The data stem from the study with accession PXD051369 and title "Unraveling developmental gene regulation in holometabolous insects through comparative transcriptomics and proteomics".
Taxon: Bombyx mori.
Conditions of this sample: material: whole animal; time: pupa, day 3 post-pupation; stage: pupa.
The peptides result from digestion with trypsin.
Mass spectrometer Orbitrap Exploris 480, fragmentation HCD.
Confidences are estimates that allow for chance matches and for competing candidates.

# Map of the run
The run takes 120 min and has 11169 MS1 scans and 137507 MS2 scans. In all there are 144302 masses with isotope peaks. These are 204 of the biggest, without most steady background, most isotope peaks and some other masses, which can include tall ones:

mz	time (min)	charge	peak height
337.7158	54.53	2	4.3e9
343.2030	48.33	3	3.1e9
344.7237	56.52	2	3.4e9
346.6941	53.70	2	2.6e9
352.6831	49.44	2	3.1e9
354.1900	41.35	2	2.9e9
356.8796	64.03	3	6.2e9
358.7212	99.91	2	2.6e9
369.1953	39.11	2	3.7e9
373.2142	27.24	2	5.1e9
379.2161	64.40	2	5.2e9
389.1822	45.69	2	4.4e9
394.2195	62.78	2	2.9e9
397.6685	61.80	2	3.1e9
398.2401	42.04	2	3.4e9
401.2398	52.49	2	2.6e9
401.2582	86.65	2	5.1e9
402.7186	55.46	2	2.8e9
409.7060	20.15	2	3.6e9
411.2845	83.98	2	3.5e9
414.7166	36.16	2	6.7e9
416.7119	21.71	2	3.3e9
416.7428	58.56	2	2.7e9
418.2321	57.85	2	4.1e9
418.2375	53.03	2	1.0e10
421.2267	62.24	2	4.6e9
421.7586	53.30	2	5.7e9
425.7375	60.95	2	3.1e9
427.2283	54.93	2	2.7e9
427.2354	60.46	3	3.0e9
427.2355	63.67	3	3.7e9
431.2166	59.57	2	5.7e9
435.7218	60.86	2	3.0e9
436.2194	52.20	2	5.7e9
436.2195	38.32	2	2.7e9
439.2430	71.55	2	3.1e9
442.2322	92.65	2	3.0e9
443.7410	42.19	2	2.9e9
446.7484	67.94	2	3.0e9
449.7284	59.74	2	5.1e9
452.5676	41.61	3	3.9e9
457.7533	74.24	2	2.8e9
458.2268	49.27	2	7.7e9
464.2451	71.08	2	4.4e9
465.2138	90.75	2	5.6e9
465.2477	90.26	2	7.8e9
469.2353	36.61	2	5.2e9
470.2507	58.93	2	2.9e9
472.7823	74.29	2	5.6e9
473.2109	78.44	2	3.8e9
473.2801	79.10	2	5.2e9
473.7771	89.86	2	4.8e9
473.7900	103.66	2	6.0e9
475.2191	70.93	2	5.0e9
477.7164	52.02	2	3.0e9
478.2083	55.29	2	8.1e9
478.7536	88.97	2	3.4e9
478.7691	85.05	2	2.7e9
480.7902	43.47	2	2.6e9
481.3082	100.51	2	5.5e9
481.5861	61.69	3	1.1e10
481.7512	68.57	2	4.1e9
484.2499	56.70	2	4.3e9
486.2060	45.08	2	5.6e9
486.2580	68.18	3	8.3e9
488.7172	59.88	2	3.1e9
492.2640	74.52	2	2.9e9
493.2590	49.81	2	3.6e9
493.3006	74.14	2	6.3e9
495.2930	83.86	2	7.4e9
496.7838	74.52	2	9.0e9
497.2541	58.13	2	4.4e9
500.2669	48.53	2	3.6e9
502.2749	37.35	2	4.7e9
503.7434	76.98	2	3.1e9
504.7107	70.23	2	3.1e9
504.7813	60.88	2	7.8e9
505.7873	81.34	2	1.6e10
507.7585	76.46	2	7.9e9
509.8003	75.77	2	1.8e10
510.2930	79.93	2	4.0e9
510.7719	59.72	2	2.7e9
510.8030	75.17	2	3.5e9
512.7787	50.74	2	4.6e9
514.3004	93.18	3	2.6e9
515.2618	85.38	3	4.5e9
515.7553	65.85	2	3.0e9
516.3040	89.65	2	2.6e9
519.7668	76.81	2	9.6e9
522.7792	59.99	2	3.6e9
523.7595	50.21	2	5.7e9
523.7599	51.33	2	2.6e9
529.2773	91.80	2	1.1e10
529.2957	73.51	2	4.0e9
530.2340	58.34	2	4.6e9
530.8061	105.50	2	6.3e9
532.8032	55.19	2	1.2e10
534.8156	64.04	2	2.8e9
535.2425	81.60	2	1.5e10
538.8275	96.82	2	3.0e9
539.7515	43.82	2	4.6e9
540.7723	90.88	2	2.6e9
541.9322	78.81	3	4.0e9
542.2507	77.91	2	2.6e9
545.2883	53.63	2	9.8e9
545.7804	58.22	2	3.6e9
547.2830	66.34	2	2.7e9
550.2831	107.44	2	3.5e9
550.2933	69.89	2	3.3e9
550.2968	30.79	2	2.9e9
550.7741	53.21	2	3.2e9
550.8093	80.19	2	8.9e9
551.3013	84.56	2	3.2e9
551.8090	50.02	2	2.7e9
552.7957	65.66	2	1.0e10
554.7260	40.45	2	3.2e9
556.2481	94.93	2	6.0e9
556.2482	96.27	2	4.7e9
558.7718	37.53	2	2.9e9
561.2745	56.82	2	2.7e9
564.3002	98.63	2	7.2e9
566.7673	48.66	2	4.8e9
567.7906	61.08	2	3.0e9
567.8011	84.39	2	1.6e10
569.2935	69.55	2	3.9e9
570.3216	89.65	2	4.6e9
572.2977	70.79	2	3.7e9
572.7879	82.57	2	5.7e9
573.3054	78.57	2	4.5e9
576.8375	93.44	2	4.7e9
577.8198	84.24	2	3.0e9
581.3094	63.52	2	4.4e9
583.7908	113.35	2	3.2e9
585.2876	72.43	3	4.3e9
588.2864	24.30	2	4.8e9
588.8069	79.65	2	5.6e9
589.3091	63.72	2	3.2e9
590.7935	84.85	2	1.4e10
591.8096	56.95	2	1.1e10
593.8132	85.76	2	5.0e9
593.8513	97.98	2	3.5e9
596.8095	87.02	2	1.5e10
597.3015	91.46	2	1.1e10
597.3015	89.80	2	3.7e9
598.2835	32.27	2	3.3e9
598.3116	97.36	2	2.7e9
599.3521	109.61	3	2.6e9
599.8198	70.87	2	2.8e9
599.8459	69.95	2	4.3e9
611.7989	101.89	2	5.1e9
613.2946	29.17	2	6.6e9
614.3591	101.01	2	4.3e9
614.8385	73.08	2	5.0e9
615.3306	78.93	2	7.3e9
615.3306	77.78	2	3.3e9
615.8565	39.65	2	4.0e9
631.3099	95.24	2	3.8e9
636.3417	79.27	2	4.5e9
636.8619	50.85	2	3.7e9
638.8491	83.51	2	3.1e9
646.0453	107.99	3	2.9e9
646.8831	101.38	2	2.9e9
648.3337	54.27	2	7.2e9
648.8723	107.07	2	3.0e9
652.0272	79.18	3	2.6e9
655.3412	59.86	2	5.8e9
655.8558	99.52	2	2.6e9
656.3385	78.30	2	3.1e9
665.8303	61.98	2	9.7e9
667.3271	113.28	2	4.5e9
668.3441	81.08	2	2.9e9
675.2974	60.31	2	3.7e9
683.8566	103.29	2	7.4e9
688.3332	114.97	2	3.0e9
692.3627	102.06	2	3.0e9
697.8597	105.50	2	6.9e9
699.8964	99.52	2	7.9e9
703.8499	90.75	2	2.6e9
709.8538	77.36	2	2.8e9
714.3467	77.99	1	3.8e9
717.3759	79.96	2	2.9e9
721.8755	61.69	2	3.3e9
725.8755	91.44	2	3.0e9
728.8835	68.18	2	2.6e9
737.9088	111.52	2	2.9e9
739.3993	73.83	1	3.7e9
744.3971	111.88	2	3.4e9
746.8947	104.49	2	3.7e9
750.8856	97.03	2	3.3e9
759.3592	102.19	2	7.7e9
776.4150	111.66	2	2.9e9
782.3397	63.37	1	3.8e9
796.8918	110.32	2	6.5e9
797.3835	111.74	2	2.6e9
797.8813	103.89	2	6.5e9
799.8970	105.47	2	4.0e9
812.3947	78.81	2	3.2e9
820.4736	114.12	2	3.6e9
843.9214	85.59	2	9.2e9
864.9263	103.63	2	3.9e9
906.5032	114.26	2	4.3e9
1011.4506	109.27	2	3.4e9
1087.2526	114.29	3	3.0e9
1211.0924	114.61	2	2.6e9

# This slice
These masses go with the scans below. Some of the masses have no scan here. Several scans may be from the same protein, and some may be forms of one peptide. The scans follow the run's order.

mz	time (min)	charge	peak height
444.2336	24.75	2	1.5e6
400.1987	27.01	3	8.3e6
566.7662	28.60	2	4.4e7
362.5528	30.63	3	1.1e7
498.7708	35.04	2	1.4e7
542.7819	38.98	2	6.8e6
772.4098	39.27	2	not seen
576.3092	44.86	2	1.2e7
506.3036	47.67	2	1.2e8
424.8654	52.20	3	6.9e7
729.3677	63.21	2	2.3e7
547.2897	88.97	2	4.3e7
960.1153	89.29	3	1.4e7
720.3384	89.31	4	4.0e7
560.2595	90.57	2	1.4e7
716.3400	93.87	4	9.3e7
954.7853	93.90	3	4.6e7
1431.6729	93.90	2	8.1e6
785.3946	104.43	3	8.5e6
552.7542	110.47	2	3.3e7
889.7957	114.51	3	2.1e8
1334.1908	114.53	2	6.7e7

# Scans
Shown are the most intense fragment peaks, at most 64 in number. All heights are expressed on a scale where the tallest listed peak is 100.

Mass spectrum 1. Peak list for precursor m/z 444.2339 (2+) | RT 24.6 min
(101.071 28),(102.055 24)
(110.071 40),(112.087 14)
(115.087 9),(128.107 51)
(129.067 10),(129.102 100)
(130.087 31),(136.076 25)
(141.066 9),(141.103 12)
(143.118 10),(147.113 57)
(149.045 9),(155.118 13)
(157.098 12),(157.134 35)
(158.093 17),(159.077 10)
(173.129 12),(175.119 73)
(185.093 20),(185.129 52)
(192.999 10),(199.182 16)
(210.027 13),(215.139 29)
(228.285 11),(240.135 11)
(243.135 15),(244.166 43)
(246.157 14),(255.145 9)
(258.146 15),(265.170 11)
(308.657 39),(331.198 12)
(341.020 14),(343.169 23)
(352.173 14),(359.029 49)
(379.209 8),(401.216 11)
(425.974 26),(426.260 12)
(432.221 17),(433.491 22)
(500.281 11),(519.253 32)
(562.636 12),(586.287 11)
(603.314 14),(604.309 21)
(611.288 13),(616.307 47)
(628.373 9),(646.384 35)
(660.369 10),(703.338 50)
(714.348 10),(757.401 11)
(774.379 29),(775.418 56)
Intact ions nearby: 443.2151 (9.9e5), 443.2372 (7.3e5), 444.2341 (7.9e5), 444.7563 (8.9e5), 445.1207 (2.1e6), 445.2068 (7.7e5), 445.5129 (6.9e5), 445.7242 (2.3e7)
Peptide call: IASPSGEAR, 99%
Protein: Vitellogenin (VG, Q27309)
What each peak is:
y(1) +R	175.119
y(2) +A	246.157
y(4) +GE	432.221
y(5) +S	519.253
y(6) +P	616.307
y(6)^2	308.657
y(7) +S	703.338
y(7)^2	352.173
y(8) +A	774.379
b(2) +IA	185.129
y(1)-NH3	158.093
y(7)-H2O^2	343.169
a(2)	157.134
a(3)	244.166
immonium E	102.055
immonium R-NH3	112.087

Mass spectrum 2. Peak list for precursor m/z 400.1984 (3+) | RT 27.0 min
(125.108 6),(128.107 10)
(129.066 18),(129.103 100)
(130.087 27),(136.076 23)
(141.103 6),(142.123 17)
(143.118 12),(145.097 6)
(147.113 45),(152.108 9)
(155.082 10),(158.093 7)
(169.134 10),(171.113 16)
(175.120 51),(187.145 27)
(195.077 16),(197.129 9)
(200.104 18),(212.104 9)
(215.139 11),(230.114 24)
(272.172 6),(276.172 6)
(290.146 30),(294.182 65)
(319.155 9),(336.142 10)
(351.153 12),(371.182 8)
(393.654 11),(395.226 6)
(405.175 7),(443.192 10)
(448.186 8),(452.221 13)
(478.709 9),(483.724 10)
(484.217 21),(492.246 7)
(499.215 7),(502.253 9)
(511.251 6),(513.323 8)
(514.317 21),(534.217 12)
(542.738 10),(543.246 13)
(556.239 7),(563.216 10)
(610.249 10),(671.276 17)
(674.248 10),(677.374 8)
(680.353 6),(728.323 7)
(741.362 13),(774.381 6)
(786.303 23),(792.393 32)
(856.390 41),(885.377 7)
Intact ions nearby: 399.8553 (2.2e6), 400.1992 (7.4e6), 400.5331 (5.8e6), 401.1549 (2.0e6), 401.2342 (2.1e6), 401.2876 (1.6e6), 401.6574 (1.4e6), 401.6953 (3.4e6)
Peptide call: LTQN(+0.98)GKM(+15.99)DFK, 99%
Protein: Vitellogenin (VG, Q27309)
What each peak is:
y(1) +K	147.113
y(2) +F	294.182
y(6)	741.362
y(6)^2	371.182
y(7) +N(+0.98)	856.390
y(9)^2 +TQ	543.246
b(2) +LT	215.139
y(1)-H2O	129.103
y(1)-NH3	130.087
y(2)-H2O	276.172
y(4)-CH4SO	492.246
y(7)-CH4SO	792.393
y(8)-H2O^2	483.724
y(8)-NH3^2	484.217
y(9)-CH4SO^2	511.251
b(2)-H2O	197.129
a(2)	187.145
internal N(+0.98)GKM(+15.99)	448.186

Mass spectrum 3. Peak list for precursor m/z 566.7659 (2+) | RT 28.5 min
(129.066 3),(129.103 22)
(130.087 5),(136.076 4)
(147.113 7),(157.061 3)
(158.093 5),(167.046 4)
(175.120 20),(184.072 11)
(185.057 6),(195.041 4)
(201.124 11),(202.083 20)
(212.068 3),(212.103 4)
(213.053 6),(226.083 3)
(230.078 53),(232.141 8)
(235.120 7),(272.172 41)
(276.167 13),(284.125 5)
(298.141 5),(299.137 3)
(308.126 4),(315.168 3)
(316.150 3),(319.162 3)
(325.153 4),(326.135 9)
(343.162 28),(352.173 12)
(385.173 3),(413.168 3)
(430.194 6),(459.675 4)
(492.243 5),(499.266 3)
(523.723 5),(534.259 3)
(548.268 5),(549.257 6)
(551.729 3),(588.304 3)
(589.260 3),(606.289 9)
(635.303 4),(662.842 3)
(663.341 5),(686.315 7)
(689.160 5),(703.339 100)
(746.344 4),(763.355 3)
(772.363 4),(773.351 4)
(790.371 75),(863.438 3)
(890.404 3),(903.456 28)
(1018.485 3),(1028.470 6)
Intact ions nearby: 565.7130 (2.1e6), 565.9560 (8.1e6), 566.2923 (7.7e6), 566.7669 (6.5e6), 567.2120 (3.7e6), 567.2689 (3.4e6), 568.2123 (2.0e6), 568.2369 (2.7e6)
Peptide call: NDLSPNSETR, 99%
Protein: Vitellogenin (VG, Q27309)
What each peak is:
y(1) +R	175.120
y(2) +T	276.167
y(4) +SE	492.243
y(5) +N	606.289
y(6) +P	703.339
y(6)^2	352.173
y(7) +S	790.371
y(8) +L	903.456
y(9) +D	1018.485
b(2) +ND	230.078
b(3) +L	343.162
b(4) +S	430.194
y(1)-NH3	158.093
y(5)-NH3	589.260
y(6)-NH3	686.315
y(7)-H2O	772.363
y(7)-NH3	773.351
b(2)-H2O	212.068
b(2)-NH3	213.053
b(3)-H2O	325.153
b(3)-NH3	326.135
b(4)-NH3	413.168
a(2)	202.083
a(3)	315.168
internal LS	201.124
internal PN	212.103
internal DLS-H2O	298.141
internal SPN	299.137
internal DLS	316.150

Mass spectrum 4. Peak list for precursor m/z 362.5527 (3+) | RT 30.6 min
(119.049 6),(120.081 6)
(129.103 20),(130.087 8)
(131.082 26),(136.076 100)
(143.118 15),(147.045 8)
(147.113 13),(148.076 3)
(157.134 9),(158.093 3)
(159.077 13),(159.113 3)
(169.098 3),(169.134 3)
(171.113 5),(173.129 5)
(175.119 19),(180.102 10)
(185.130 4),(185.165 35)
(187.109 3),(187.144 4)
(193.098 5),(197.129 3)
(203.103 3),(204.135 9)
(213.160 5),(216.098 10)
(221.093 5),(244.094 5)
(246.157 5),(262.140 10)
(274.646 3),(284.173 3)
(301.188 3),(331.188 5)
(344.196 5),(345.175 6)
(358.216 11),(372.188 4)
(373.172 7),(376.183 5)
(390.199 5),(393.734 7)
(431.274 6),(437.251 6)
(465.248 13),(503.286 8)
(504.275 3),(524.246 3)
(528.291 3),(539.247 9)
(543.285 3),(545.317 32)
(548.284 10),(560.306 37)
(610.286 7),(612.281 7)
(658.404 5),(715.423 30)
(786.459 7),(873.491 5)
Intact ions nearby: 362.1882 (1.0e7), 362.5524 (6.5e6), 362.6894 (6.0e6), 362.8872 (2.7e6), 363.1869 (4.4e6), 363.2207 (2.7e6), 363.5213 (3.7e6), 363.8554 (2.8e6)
Peptide call: LVSAGINK(+57.02)AR, 90%
Protein: Vitellogenin (VG, Q27309)
What each peak is:
y(1) +R	175.119
y(2) +A	246.157
y(3) +K(+57.02)	431.274
y(4) +N	545.317
y(5) +I	658.404
y(6) +G	715.423
y(6)^2	358.216
y(7) +A	786.459
y(7)^2	393.734
y(8) +S	873.491
y(8)^2	437.251
b(2) +LV	213.160
y(1)-NH3	158.093
y(4)-NH3	528.291
a(2)	185.165
internal SAG	216.098

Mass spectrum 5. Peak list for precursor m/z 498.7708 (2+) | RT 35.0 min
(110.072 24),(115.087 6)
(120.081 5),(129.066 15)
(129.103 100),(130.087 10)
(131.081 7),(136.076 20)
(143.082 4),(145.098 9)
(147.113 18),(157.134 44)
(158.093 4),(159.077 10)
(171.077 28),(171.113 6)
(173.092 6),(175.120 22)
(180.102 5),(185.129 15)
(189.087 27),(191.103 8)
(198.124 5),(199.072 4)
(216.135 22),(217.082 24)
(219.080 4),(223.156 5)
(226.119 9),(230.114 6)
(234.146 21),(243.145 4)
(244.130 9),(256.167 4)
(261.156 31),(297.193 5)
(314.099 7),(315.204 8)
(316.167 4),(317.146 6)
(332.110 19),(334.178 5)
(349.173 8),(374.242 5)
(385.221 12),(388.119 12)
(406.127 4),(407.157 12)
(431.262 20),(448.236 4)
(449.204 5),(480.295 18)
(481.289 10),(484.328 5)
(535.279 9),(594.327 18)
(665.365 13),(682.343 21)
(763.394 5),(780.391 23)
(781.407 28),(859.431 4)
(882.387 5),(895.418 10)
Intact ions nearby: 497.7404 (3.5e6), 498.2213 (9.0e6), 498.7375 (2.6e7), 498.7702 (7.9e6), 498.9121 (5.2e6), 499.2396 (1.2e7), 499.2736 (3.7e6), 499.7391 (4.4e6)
Peptide call: SKVFSVDSK, 99%
Protein: Vitellogenin (VG, Q27309)
What each peak is:
y(1) +K	147.113
y(2) +S	234.146
y(3) +D	349.173
y(4) +V	448.236
y(5) +S	535.279
y(6) +F	682.343
y(7) +V	781.407
b(2) +SK	216.135
b(3) +V	315.204
b(7)	763.394
y(1)-H2O	129.103
y(1)-NH3	130.087
b(2)-H2O	198.124
b(3)-H2O	297.193
internal VFS-H2O	316.167
internal VFS	334.178
internal FSVD	449.204
immonium F	120.081

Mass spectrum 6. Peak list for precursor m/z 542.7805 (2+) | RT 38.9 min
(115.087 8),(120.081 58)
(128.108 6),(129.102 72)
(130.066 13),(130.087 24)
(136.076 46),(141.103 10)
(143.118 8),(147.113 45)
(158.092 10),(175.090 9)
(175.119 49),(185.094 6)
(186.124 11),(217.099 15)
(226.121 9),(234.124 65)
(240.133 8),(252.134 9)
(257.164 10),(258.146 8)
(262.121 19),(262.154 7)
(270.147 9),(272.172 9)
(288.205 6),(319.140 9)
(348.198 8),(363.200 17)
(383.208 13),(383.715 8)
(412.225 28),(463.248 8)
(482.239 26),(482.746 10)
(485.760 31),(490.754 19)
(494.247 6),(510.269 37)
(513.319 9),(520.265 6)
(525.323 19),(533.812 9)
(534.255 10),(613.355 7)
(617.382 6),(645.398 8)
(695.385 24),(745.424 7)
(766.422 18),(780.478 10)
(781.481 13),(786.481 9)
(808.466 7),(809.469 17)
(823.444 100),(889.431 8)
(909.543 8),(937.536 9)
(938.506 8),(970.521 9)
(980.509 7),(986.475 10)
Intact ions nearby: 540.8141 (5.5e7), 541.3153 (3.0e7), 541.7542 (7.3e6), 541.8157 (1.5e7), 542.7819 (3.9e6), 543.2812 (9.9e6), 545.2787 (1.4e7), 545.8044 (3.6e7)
Peptide call: NFGAK(+57.02)FTSR, 90%
Protein: Vitellogenin (VG, Q27309)
What each peak is:
y(1) +R	175.119
y(2) +S	262.154
y(3) +T	363.200
y(4) +F	510.269
y(5) +K(+57.02)	695.385
y(5)^2	348.198
y(6) +A	766.422
y(6)^2	383.715
y(7) +G	823.444
y(7)^2	412.225
y(8) +F	970.521
y(8)^2	485.760
b(2) +NF	262.121
b(3) +G	319.140
y(1)-NH3	158.092
a(2)	234.124
internal AK(+57.02)	257.164
immonium F	120.081

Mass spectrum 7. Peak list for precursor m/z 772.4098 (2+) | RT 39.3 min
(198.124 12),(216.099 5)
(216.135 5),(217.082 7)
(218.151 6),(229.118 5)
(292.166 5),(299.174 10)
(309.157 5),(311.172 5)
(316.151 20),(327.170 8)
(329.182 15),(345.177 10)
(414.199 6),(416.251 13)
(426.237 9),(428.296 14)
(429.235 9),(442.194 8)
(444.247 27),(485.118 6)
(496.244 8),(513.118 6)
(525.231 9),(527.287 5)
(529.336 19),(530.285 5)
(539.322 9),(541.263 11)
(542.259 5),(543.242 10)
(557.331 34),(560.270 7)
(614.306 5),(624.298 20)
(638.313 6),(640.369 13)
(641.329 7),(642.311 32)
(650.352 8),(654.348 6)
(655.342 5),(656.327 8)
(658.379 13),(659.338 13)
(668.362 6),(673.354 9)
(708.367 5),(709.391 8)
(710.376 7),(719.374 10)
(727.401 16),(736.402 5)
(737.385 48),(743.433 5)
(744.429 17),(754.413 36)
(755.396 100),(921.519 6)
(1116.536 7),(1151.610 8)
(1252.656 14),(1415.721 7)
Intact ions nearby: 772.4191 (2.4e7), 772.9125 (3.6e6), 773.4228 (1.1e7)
Peptide call: KYTTELENHPLAK, 90%
Protein: Vitellogenin (VG, Q27309)
What each peak is:
y(2) +AK	218.151
y(8)	921.519
y(10) +TE	1151.610
y(11) +T	1252.656
y(12) +Y	1415.721
y(12)^2	708.367
b(2) +KY	292.166
b(9)	1116.536

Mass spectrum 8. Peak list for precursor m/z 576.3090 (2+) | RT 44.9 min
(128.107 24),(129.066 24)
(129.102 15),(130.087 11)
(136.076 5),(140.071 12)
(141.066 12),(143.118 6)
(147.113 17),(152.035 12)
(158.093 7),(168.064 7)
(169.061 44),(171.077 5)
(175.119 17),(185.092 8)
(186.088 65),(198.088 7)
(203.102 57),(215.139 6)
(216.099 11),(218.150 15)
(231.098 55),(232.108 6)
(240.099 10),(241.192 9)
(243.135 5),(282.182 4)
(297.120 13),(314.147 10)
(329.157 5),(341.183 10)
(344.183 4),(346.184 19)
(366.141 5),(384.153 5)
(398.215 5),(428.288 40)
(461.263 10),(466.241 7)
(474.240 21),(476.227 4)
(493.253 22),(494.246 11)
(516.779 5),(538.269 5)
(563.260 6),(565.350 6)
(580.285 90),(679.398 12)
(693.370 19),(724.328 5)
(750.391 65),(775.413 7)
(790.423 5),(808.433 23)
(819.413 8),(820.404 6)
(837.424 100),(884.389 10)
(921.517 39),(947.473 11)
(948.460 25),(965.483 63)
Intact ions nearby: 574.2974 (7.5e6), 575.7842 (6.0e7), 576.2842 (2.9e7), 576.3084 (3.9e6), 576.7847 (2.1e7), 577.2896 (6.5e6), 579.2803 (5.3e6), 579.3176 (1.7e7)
Relative to scan 7, this peptide measures about 392.20 Da lighter. The peaks in common include scan 7's y(2) and y(8). Moved by the same mass: that scan's b(9) to 724.328 (b(6) here).
Peptide call: TELENHPLAK, 99%
Protein: Vitellogenin (VG, Q27309)
What each peak is:
y(1) +K	147.113
y(2) +A	218.150
y(4) +PL	428.288
y(5) +H	565.350
y(7) +EN	808.433
y(8) +L	921.517
y(8)^2	461.263
b(2) +TE	231.098
b(3) +L	344.183
b(6) +ENH	724.328
y(1)-H2O	129.102
y(1)-NH3	130.087
y(7)-H2O	790.423
y(9)-H2O^2	516.779
b(9)-H2O^2	494.246
a(2)	203.102
internal PLA	282.182

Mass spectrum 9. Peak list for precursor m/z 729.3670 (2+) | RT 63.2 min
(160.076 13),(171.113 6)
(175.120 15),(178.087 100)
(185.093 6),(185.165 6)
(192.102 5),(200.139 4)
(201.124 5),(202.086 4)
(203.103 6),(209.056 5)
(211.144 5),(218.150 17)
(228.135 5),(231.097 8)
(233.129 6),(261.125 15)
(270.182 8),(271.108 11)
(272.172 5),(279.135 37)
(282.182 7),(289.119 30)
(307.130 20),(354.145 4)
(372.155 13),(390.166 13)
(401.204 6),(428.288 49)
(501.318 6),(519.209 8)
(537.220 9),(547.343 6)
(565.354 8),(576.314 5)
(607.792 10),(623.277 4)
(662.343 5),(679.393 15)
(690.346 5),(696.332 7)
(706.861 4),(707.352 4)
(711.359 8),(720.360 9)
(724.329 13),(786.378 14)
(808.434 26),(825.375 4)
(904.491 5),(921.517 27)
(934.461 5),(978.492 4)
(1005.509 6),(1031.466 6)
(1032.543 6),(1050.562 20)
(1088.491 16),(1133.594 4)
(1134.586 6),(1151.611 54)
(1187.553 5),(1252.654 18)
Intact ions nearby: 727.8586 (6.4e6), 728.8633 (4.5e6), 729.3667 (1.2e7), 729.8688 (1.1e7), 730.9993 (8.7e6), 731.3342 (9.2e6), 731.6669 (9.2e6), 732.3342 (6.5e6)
Relative to scan 7, the neutral mass is about 86.09 Da lighter. Recurring here: that scan's y(2), y(8), y(10) and y(11).
Peptide call: (+42.01)-YTTELENHPLAK, 85%; alternatively something else, 15%
Protein: Vitellogenin (VG, Q27309)
What each peak is:
y(2) +AK	218.150
y(4) +PL	428.288
y(6) +NH	679.393
y(7) +E	808.434
y(8) +L	921.517
y(9) +E	1050.562
y(10) +T	1151.611
y(10)^2	576.314
y(11) +T	1252.654
b(2) +(+42.01)-YT	307.130
b(4) +TE	537.220
y(2)-H2O	200.139
y(2)-NH3	201.124
y(8)-NH3	904.491
y(9)-H2O	1032.543
y(10)-H2O	1133.594
y(10)-NH3	1134.586
b(2)-H2O	289.119
b(3)-H2O	390.166
b(4)-H2O	519.209
a(1)	178.087
a(2)	279.135
prec-H2O^2	720.360
internal TT-H2O	185.093
internal TT	203.103
internal PL	211.144
internal TE	231.097
internal PLA	282.182

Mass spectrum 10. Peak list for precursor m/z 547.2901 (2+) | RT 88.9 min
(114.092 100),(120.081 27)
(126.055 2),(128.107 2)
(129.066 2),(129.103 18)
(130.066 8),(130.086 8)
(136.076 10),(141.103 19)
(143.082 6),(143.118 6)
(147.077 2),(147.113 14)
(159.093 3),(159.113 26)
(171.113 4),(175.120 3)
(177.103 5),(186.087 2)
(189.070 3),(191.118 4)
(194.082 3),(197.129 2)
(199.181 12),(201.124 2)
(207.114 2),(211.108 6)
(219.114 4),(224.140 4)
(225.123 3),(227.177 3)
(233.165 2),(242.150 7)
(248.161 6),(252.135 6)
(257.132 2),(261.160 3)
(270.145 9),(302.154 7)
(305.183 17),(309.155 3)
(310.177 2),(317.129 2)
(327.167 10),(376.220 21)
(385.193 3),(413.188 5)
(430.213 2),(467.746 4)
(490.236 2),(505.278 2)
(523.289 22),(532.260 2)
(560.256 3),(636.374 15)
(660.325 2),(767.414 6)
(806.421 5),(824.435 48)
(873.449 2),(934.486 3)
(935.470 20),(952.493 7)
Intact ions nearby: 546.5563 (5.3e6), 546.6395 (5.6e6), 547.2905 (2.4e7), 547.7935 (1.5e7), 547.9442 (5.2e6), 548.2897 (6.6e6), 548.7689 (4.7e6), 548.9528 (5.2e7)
Peptide call: (+42.01)-VQGMLFAGTK, 85%; alternatively something else, 15%
Protein: Vitellogenin (VG, Q27309)
What each peak is:
y(1) +K	147.113
y(2) +T	248.161
y(3) +G	305.183
y(4) +A	376.220
y(5) +F	523.289
y(6) +L	636.374
y(7) +M	767.414
y(8) +G	824.435
y(9) +Q	952.493
b(2) +(+42.01)-VQ	270.145
b(3) +G	327.167
y(1)-H2O	129.103
y(1)-NH3	130.086
y(5)-H2O	505.278
y(6)-NH3^2	310.177
y(8)-H2O	806.421
y(9)-H2O	934.486
y(9)-NH3	935.470
y(9)-H2O^2	467.746
b(2)-H2O	252.135
b(3)-H2O	309.155
a(1)	114.092
a(2)	242.150
internal AG	129.066
internal QG	186.087
internal GM	189.070
internal FA-CO	191.118
internal FA	219.114
internal LF-CO	233.165
internal LF	261.160
internal GML	302.154
internal QGM	317.129
internal QGML	430.213
immonium F	120.081

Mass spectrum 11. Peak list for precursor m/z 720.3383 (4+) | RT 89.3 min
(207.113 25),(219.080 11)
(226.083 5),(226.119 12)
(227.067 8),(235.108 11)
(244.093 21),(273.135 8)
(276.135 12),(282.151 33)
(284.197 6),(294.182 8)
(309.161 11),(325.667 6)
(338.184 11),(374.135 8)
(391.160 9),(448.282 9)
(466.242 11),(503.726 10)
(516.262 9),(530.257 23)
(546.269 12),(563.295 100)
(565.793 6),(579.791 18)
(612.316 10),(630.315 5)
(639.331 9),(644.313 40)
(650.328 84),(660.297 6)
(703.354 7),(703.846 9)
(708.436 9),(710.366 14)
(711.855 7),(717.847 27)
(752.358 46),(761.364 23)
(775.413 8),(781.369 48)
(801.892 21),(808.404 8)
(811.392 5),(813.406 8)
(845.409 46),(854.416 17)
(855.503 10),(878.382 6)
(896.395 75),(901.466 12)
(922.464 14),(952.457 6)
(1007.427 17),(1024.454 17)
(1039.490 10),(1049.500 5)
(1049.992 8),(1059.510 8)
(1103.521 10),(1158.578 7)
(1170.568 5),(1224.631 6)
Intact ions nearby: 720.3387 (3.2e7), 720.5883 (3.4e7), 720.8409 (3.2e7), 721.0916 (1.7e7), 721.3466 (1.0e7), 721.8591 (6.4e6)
Peptide call: AIVM(+15.99)AHAPDHVEFSVSFQDMSPQYR, 99%
Protein: Vitellogenin (VG, Q27309)
What each peak is:
y(2) +YR	338.184
y(3) +Q	466.242
y(4) +P	563.295
y(4)^2	282.151
y(5) +S	650.328
y(5)^2	325.667
y(6) +M	781.369
y(7) +D	896.395
y(8) +Q	1024.454
b(3) +AIV	284.197
b(6) +M(+15.99)AH	639.331
b(7) +A	710.366
b(10) +PDH	1059.510
b(10)^2	530.257
b(11) +V	1158.578
b(11)^2	579.791
b(12)^2 +E	644.313
b(13)^2 +F	717.847
b(14)^2 +S	761.364
b(16)^2 +VS	854.416
b(19)^2 +FQD	1049.500
y(4)-NH3	546.269
y(7)-H2O	878.382
y(8)-NH3	1007.427
y(8)-H2O^2	503.726
b(14)-H2O^2	752.358
b(15)-H2O^2	801.892
b(16)-H2O^2	845.409
internal FS-CO	207.113
internal M(+15.99)A	219.080
internal PQ	226.119
internal FS	235.108
internal QD	244.093
internal FQ	276.135
internal FQD	391.160

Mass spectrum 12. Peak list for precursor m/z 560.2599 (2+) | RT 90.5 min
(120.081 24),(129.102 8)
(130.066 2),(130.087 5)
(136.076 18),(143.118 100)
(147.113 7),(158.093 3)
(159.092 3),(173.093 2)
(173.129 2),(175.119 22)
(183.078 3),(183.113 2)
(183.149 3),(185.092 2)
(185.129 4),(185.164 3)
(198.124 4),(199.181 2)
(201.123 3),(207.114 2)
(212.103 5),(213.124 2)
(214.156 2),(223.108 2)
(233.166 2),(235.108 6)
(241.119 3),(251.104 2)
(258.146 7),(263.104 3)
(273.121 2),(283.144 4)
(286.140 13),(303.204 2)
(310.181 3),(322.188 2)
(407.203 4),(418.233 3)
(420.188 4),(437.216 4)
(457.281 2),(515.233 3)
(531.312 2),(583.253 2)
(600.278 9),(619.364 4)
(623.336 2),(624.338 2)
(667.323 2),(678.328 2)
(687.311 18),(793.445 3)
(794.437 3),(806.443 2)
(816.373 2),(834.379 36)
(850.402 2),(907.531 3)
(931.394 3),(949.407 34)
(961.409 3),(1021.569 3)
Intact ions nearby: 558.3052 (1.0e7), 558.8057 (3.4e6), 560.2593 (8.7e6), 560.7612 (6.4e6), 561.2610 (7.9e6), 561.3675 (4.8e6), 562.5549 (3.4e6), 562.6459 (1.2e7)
Peptide call: (+57.02)-IDFSYFDR, 85%; alternatively something else, 15%
Protein: Vitellogenin (VG, Q27309)
What each peak is:
y(1) +R	175.119
y(3) +FD	437.216
y(4) +Y	600.278
y(5) +S	687.311
y(6) +F	834.379
y(7) +D	949.407
b(2) +(+57.02)-ID	286.140
y(1)-NH3	158.093
y(2)-NH3	273.121
y(3)-NH3	420.188
y(4)-NH3	583.253
y(6)-H2O	816.373
y(7)-H2O	931.394
a(1)	143.118
a(2)	258.146
internal FS-CO	207.114
internal SY-CO	223.108
internal FS	235.108
internal SY	251.104
internal DF	263.104
immonium F	120.081
immonium Y	136.076

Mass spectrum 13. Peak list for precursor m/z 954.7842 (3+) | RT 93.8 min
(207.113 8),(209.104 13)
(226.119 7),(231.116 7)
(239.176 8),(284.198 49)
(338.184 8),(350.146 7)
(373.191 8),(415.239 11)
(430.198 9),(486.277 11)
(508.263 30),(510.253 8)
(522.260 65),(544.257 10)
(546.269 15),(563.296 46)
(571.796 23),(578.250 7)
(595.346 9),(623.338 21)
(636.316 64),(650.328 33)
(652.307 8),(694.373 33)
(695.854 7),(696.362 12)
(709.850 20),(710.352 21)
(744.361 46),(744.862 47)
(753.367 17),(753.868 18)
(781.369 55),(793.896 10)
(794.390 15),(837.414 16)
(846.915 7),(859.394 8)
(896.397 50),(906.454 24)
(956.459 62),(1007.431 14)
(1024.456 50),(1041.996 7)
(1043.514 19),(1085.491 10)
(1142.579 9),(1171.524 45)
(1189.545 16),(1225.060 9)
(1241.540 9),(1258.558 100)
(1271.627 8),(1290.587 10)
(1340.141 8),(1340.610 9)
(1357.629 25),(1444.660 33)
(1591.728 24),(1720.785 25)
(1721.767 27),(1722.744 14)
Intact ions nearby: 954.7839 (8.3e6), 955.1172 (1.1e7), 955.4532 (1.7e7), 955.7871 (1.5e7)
Against scan 11, this peptide measures about 15.99 Da lighter. Recurring here: scan 11's b(3), y(2), y(4), y(5), y(6), y(7) and y(8). Shifted by that mass, divided by the ion's charge: scan 11's b(6) to 623.338, b(7) to 694.373, b(10) to 1043.514, b(10)^2 to 522.260, b(11) to 1142.579.
Peptide call: AIVMAHAPDHVEFSVSFQDMSPQYR, 99%
Protein: Vitellogenin (VG, Q27309)
What each peak is:
y(2) +YR	338.184
y(4) +PQ	563.296
y(5) +S	650.328
y(6) +M	781.369
y(7) +D	896.397
y(8) +Q	1024.456
y(9) +F	1171.524
y(10) +S	1258.558
y(11) +V	1357.629
y(12) +S	1444.660
y(13) +F	1591.728
y(14) +E	1720.785
b(3) +AIV	284.198
b(4) +M	415.239
b(5) +A	486.277
b(6) +H	623.338
b(7) +A	694.373
b(9) +PD	906.454
b(10) +H	1043.514
b(10)^2	522.260
b(11) +V	1142.579
b(11)^2	571.796
b(12) +E	1271.627
b(12)^2	636.316
b(13)^2 +F	709.850
b(14)^2 +S	753.367
y(4)-NH3	546.269
y(8)-NH3	1007.431
y(10)-NH3	1241.540
y(11)-NH3	1340.610
b(14)-H2O^2	744.361
b(15)-H2O^2	793.896
b(16)-H2O^2	837.414
internal AH	209.104
internal PQ	226.119
internal VM	231.116
internal PDH	350.146
b(13)^2 isotope	710.352
b(14)-H2O^2 isotope	744.862
b(14)^2 isotope	753.868
b(15)-H2O^2 isotope	794.390

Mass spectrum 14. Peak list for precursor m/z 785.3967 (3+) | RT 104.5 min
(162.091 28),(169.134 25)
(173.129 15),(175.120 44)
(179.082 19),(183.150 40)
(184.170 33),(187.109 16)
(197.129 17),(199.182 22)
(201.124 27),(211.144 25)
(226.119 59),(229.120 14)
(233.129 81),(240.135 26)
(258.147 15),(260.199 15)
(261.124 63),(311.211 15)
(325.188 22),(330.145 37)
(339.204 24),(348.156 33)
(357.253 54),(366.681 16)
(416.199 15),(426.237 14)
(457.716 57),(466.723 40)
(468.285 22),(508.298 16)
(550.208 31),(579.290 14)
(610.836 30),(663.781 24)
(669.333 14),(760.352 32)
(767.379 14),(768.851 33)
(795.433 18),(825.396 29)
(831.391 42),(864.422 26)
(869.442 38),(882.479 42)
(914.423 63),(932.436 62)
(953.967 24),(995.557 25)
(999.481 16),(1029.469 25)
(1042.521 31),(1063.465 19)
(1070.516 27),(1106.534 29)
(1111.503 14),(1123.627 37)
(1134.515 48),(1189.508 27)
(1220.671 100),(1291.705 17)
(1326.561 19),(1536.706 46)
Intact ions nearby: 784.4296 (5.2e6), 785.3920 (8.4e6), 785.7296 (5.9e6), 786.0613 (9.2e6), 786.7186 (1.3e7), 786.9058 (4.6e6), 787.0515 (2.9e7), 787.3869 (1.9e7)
Peptide call: MRDM(+15.99)PIATMAPGALSFYQPLK, 55%; alternatively M(+15.99)RDMPIATMAPGALSFYQPLK, 40%
The doubt is over which residue is modified.
Protein: Vitellogenin (VG, Q27309)
What each peak is under the best match:
y(2) +LK	260.199
y(3) +P	357.253
y(6) +FYQ	795.433
y(7) +S	882.479
y(8) +L	995.557
y(10) +GA	1123.627
y(11) +P	1220.671
y(11)^2	610.836
y(12) +A	1291.705
b(4)	550.208
b(6) +PI	760.352
b(7) +A	831.391
b(7)^2	416.199
b(8) +T	932.436
b(8)^2	466.723
b(9) +M	1063.465
b(10) +A	1134.515
b(18)^2	999.481
y(4)-NH3	468.285
b(8)-H2O	914.423
b(8)-H2O^2	457.716
b(10)-CH4SO	1070.516
internal APG	226.119
internal QPL	339.204
internal PGALS	426.237

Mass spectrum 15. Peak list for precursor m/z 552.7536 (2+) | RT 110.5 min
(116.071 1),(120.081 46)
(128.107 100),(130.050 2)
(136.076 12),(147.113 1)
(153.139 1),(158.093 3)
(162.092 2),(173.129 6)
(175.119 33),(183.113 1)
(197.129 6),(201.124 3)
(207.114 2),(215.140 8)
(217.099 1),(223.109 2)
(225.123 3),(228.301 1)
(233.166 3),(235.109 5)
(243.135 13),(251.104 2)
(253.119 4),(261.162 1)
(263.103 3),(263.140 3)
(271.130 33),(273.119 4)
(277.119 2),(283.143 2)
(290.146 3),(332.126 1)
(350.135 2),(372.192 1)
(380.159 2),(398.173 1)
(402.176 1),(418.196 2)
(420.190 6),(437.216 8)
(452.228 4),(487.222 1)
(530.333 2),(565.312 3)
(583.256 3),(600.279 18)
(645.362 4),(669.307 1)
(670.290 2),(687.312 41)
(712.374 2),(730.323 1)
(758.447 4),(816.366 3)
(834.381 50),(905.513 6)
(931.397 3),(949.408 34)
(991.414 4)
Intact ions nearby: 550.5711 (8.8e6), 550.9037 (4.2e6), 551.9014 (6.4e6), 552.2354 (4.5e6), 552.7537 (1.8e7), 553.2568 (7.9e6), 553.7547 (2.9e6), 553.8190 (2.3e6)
Compared with scan 12, this peptide measures about 15.01 Da lighter. Recurring here: scan 12's y(1), y(3), y(4), y(5), y(6) and y(7). Shifted by that mass: that scan's b(2) to 271.130.
Peptide call: (+42.01)-IDFSYFDR, 90%
Protein: Vitellogenin (VG, Q27309)
What each peak is:
y(1) +R	175.119
y(2) +D	290.146
y(3) +F	437.216
y(4) +Y	600.279
y(5) +S	687.312
y(6) +F	834.381
y(7) +D	949.408
b(2) +(+42.01)-ID	271.130
b(3) +F	418.196
y(1)-NH3	158.093
y(2)-NH3	273.119
y(3)-NH3	420.190
y(4)-NH3	583.256
y(5)-H2O	669.307
y(5)-NH3	670.290
y(6)-H2O	816.366
y(7)-H2O	931.397
b(2)-H2O	253.119
b(4)-H2O	487.222
a(1)	128.107
a(2)	243.135
internal FS-CO	207.114
internal FS-H2O	217.099
internal SY-CO	223.109
internal FS	235.109
internal SY	251.104
internal DF	263.103
internal DFS-H2O	332.126
internal DFS	350.135
internal FSY-H2O	380.159
internal FSY	398.173
immonium F	120.081
immonium Y	136.076

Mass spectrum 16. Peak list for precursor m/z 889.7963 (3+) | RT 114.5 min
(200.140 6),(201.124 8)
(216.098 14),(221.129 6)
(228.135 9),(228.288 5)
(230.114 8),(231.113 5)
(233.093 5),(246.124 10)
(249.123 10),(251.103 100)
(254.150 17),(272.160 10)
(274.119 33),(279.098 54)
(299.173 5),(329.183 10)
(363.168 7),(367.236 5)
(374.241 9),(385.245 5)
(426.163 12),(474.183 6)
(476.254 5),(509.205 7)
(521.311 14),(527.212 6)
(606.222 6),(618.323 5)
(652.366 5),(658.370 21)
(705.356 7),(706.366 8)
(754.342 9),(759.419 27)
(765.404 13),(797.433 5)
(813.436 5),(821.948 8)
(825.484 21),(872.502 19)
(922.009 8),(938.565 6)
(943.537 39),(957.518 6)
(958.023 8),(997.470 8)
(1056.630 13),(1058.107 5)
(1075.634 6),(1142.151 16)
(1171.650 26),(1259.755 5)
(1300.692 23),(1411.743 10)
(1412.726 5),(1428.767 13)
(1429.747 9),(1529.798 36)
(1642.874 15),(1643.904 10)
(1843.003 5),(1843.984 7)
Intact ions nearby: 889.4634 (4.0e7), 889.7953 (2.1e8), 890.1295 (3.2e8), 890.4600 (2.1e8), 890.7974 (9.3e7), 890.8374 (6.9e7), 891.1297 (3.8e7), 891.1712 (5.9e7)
Peptide call: DYFTNLASLLTQEDIALTHFNLK, 99%
Protein: Vitellogenin (VG, Q27309)
What each peak is:
y(3) +NLK	374.241
y(4) +F	521.311
y(5) +H	658.370
y(6) +T	759.419
y(7) +L	872.502
y(8) +A	943.537
y(9) +I	1056.630
y(10) +D	1171.650
y(11) +E	1300.692
y(12) +Q	1428.767
y(13) +T	1529.798
y(13)^2	765.404
y(14) +L	1642.874
y(14)^2	821.948
y(16) +SL	1843.003
y(16)^2	922.009
y(17)^2 +A	957.518
b(2) +DY	279.098
b(3) +F	426.163
b(4) +T	527.212
b(6) +NL	754.342
y(12)-NH3	1411.743
y(12)-NH3^2	706.366
y(14)-NH3^2	813.436
b(4)-H2O	509.205
a(2)	251.103
internal NL-CO	200.140
internal SL	201.124
internal TN	216.098
internal FT-CO	221.129
internal NL	228.135
internal TQ	230.114
internal FT-H2O	231.113
internal FT	249.123
internal LAS-H2O	254.150
internal LAS	272.160
internal NLA	299.173
internal TNL	329.183
internal FTN	363.168
internal LASL	385.245
internal TQED	474.183
internal FTNL	476.254
y(17)^2 isotope	958.023

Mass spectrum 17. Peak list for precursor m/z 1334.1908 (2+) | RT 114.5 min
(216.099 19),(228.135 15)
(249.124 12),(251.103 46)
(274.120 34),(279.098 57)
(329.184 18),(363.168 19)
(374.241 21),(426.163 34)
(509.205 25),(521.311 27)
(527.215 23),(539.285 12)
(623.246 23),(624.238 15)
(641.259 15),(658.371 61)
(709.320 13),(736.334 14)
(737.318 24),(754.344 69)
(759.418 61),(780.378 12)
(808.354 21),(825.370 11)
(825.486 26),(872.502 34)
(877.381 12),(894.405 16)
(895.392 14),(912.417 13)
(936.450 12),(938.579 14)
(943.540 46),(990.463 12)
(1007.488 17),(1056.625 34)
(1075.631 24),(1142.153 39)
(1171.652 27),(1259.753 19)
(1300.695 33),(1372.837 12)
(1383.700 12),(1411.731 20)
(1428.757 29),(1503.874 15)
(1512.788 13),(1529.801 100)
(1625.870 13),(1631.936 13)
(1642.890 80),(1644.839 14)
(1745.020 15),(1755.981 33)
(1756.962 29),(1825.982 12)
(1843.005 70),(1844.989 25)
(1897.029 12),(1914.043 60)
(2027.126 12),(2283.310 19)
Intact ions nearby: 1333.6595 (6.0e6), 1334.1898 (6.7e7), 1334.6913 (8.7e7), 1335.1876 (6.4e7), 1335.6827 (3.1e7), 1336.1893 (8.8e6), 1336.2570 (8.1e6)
The same neutral mass as scan 16, in a different charge state and at about the same time. Shared peaks include that scan's y(8), y(9), y(10), y(11), y(12), y(13), y(14) and y(16).
Peptide call: DYFTNLASLLTQEDIALTHFNLK, 99%
Protein: Vitellogenin (VG, Q27309)
What each peak is:
y(3) +NLK	374.241
y(4) +F	521.311
y(5) +H	658.371
y(6) +T	759.418
y(7) +L	872.502
y(8) +A	943.540
y(9) +I	1056.625
y(10) +D	1171.652
y(11) +E	1300.695
y(12) +Q	1428.757
y(13) +T	1529.801
y(14) +L	1642.890
y(15) +L	1755.981
y(16) +S	1843.005
y(17) +A	1914.043
y(18) +L	2027.126
b(2) +DY	279.098
b(3) +F	426.163
b(4) +T	527.215
b(5) +N	641.259
b(6) +L	754.344
b(8) +AS	912.417
y(12)-NH3	1411.731
y(13)-NH3	1512.788
y(14)-NH3	1625.870
y(16)-NH3	1825.982
y(17)-NH3	1897.029
b(4)-H2O	509.205
b(5)-H2O	623.246
b(5)-NH3	624.238
b(6)-H2O	736.334
b(6)-NH3	737.318
b(7)-NH3	808.354
b(8)-H2O	894.405
b(8)-NH3	895.392
b(9)-H2O	1007.488
a(2)	251.103
internal TN	216.099
internal NL	228.135
internal FT	249.124
internal TNL	329.184
internal FTN	363.168

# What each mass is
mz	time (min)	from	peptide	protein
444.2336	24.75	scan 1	IASPSGEAR	VG
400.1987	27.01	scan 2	LTQN(+0.98)GKM(+15.99)DFK	VG
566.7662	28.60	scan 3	NDLSPNSETR	VG
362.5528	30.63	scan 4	LVSAGINK(+57.02)AR	VG
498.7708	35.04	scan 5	SKVFSVDSK	VG
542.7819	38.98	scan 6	NFGAK(+57.02)FTSR	VG
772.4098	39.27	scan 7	KYTTELENHPLAK	VG
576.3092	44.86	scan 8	TELENHPLAK	VG
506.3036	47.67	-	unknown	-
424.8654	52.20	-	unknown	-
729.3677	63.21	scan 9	(+42.01)-YTTELENHPLAK	VG
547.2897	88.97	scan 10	(+42.01)-VQGMLFAGTK	VG
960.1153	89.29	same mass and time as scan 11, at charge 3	AIVM(+15.99)AHAPDHVEFSVSFQDMSPQYR	VG
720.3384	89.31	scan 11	AIVM(+15.99)AHAPDHVEFSVSFQDMSPQYR	VG
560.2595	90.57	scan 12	(+57.02)-IDFSYFDR	VG
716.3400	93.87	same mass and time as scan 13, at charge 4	AIVMAHAPDHVEFSVSFQDMSPQYR	VG
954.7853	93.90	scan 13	AIVMAHAPDHVEFSVSFQDMSPQYR	VG
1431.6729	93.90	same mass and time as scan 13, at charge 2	AIVMAHAPDHVEFSVSFQDMSPQYR	VG
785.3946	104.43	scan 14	MRDM(+15.99)PIATMAPGALSFYQPLK (site uncertain)	VG
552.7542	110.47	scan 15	(+42.01)-IDFSYFDR	VG
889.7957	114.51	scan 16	DYFTNLASLLTQEDIALTHFNLK	VG
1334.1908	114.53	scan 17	DYFTNLASLLTQEDIALTHFNLK	VG

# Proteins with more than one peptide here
- Scans 1, 2, 3, 4, 5, 6, 7, 8, 9, 10, 11, 12, 13, 14, 15, 16 and 17: 14 peptides of Vitellogenin (VG, Q27309). These scans cover residues 1077-1085, 1107-1138, 1174-1183, 1190-1199, 1232-1241, 1301-1313, 1332-1356, 1381-1398 and 1404-1433 of its 1782 residues.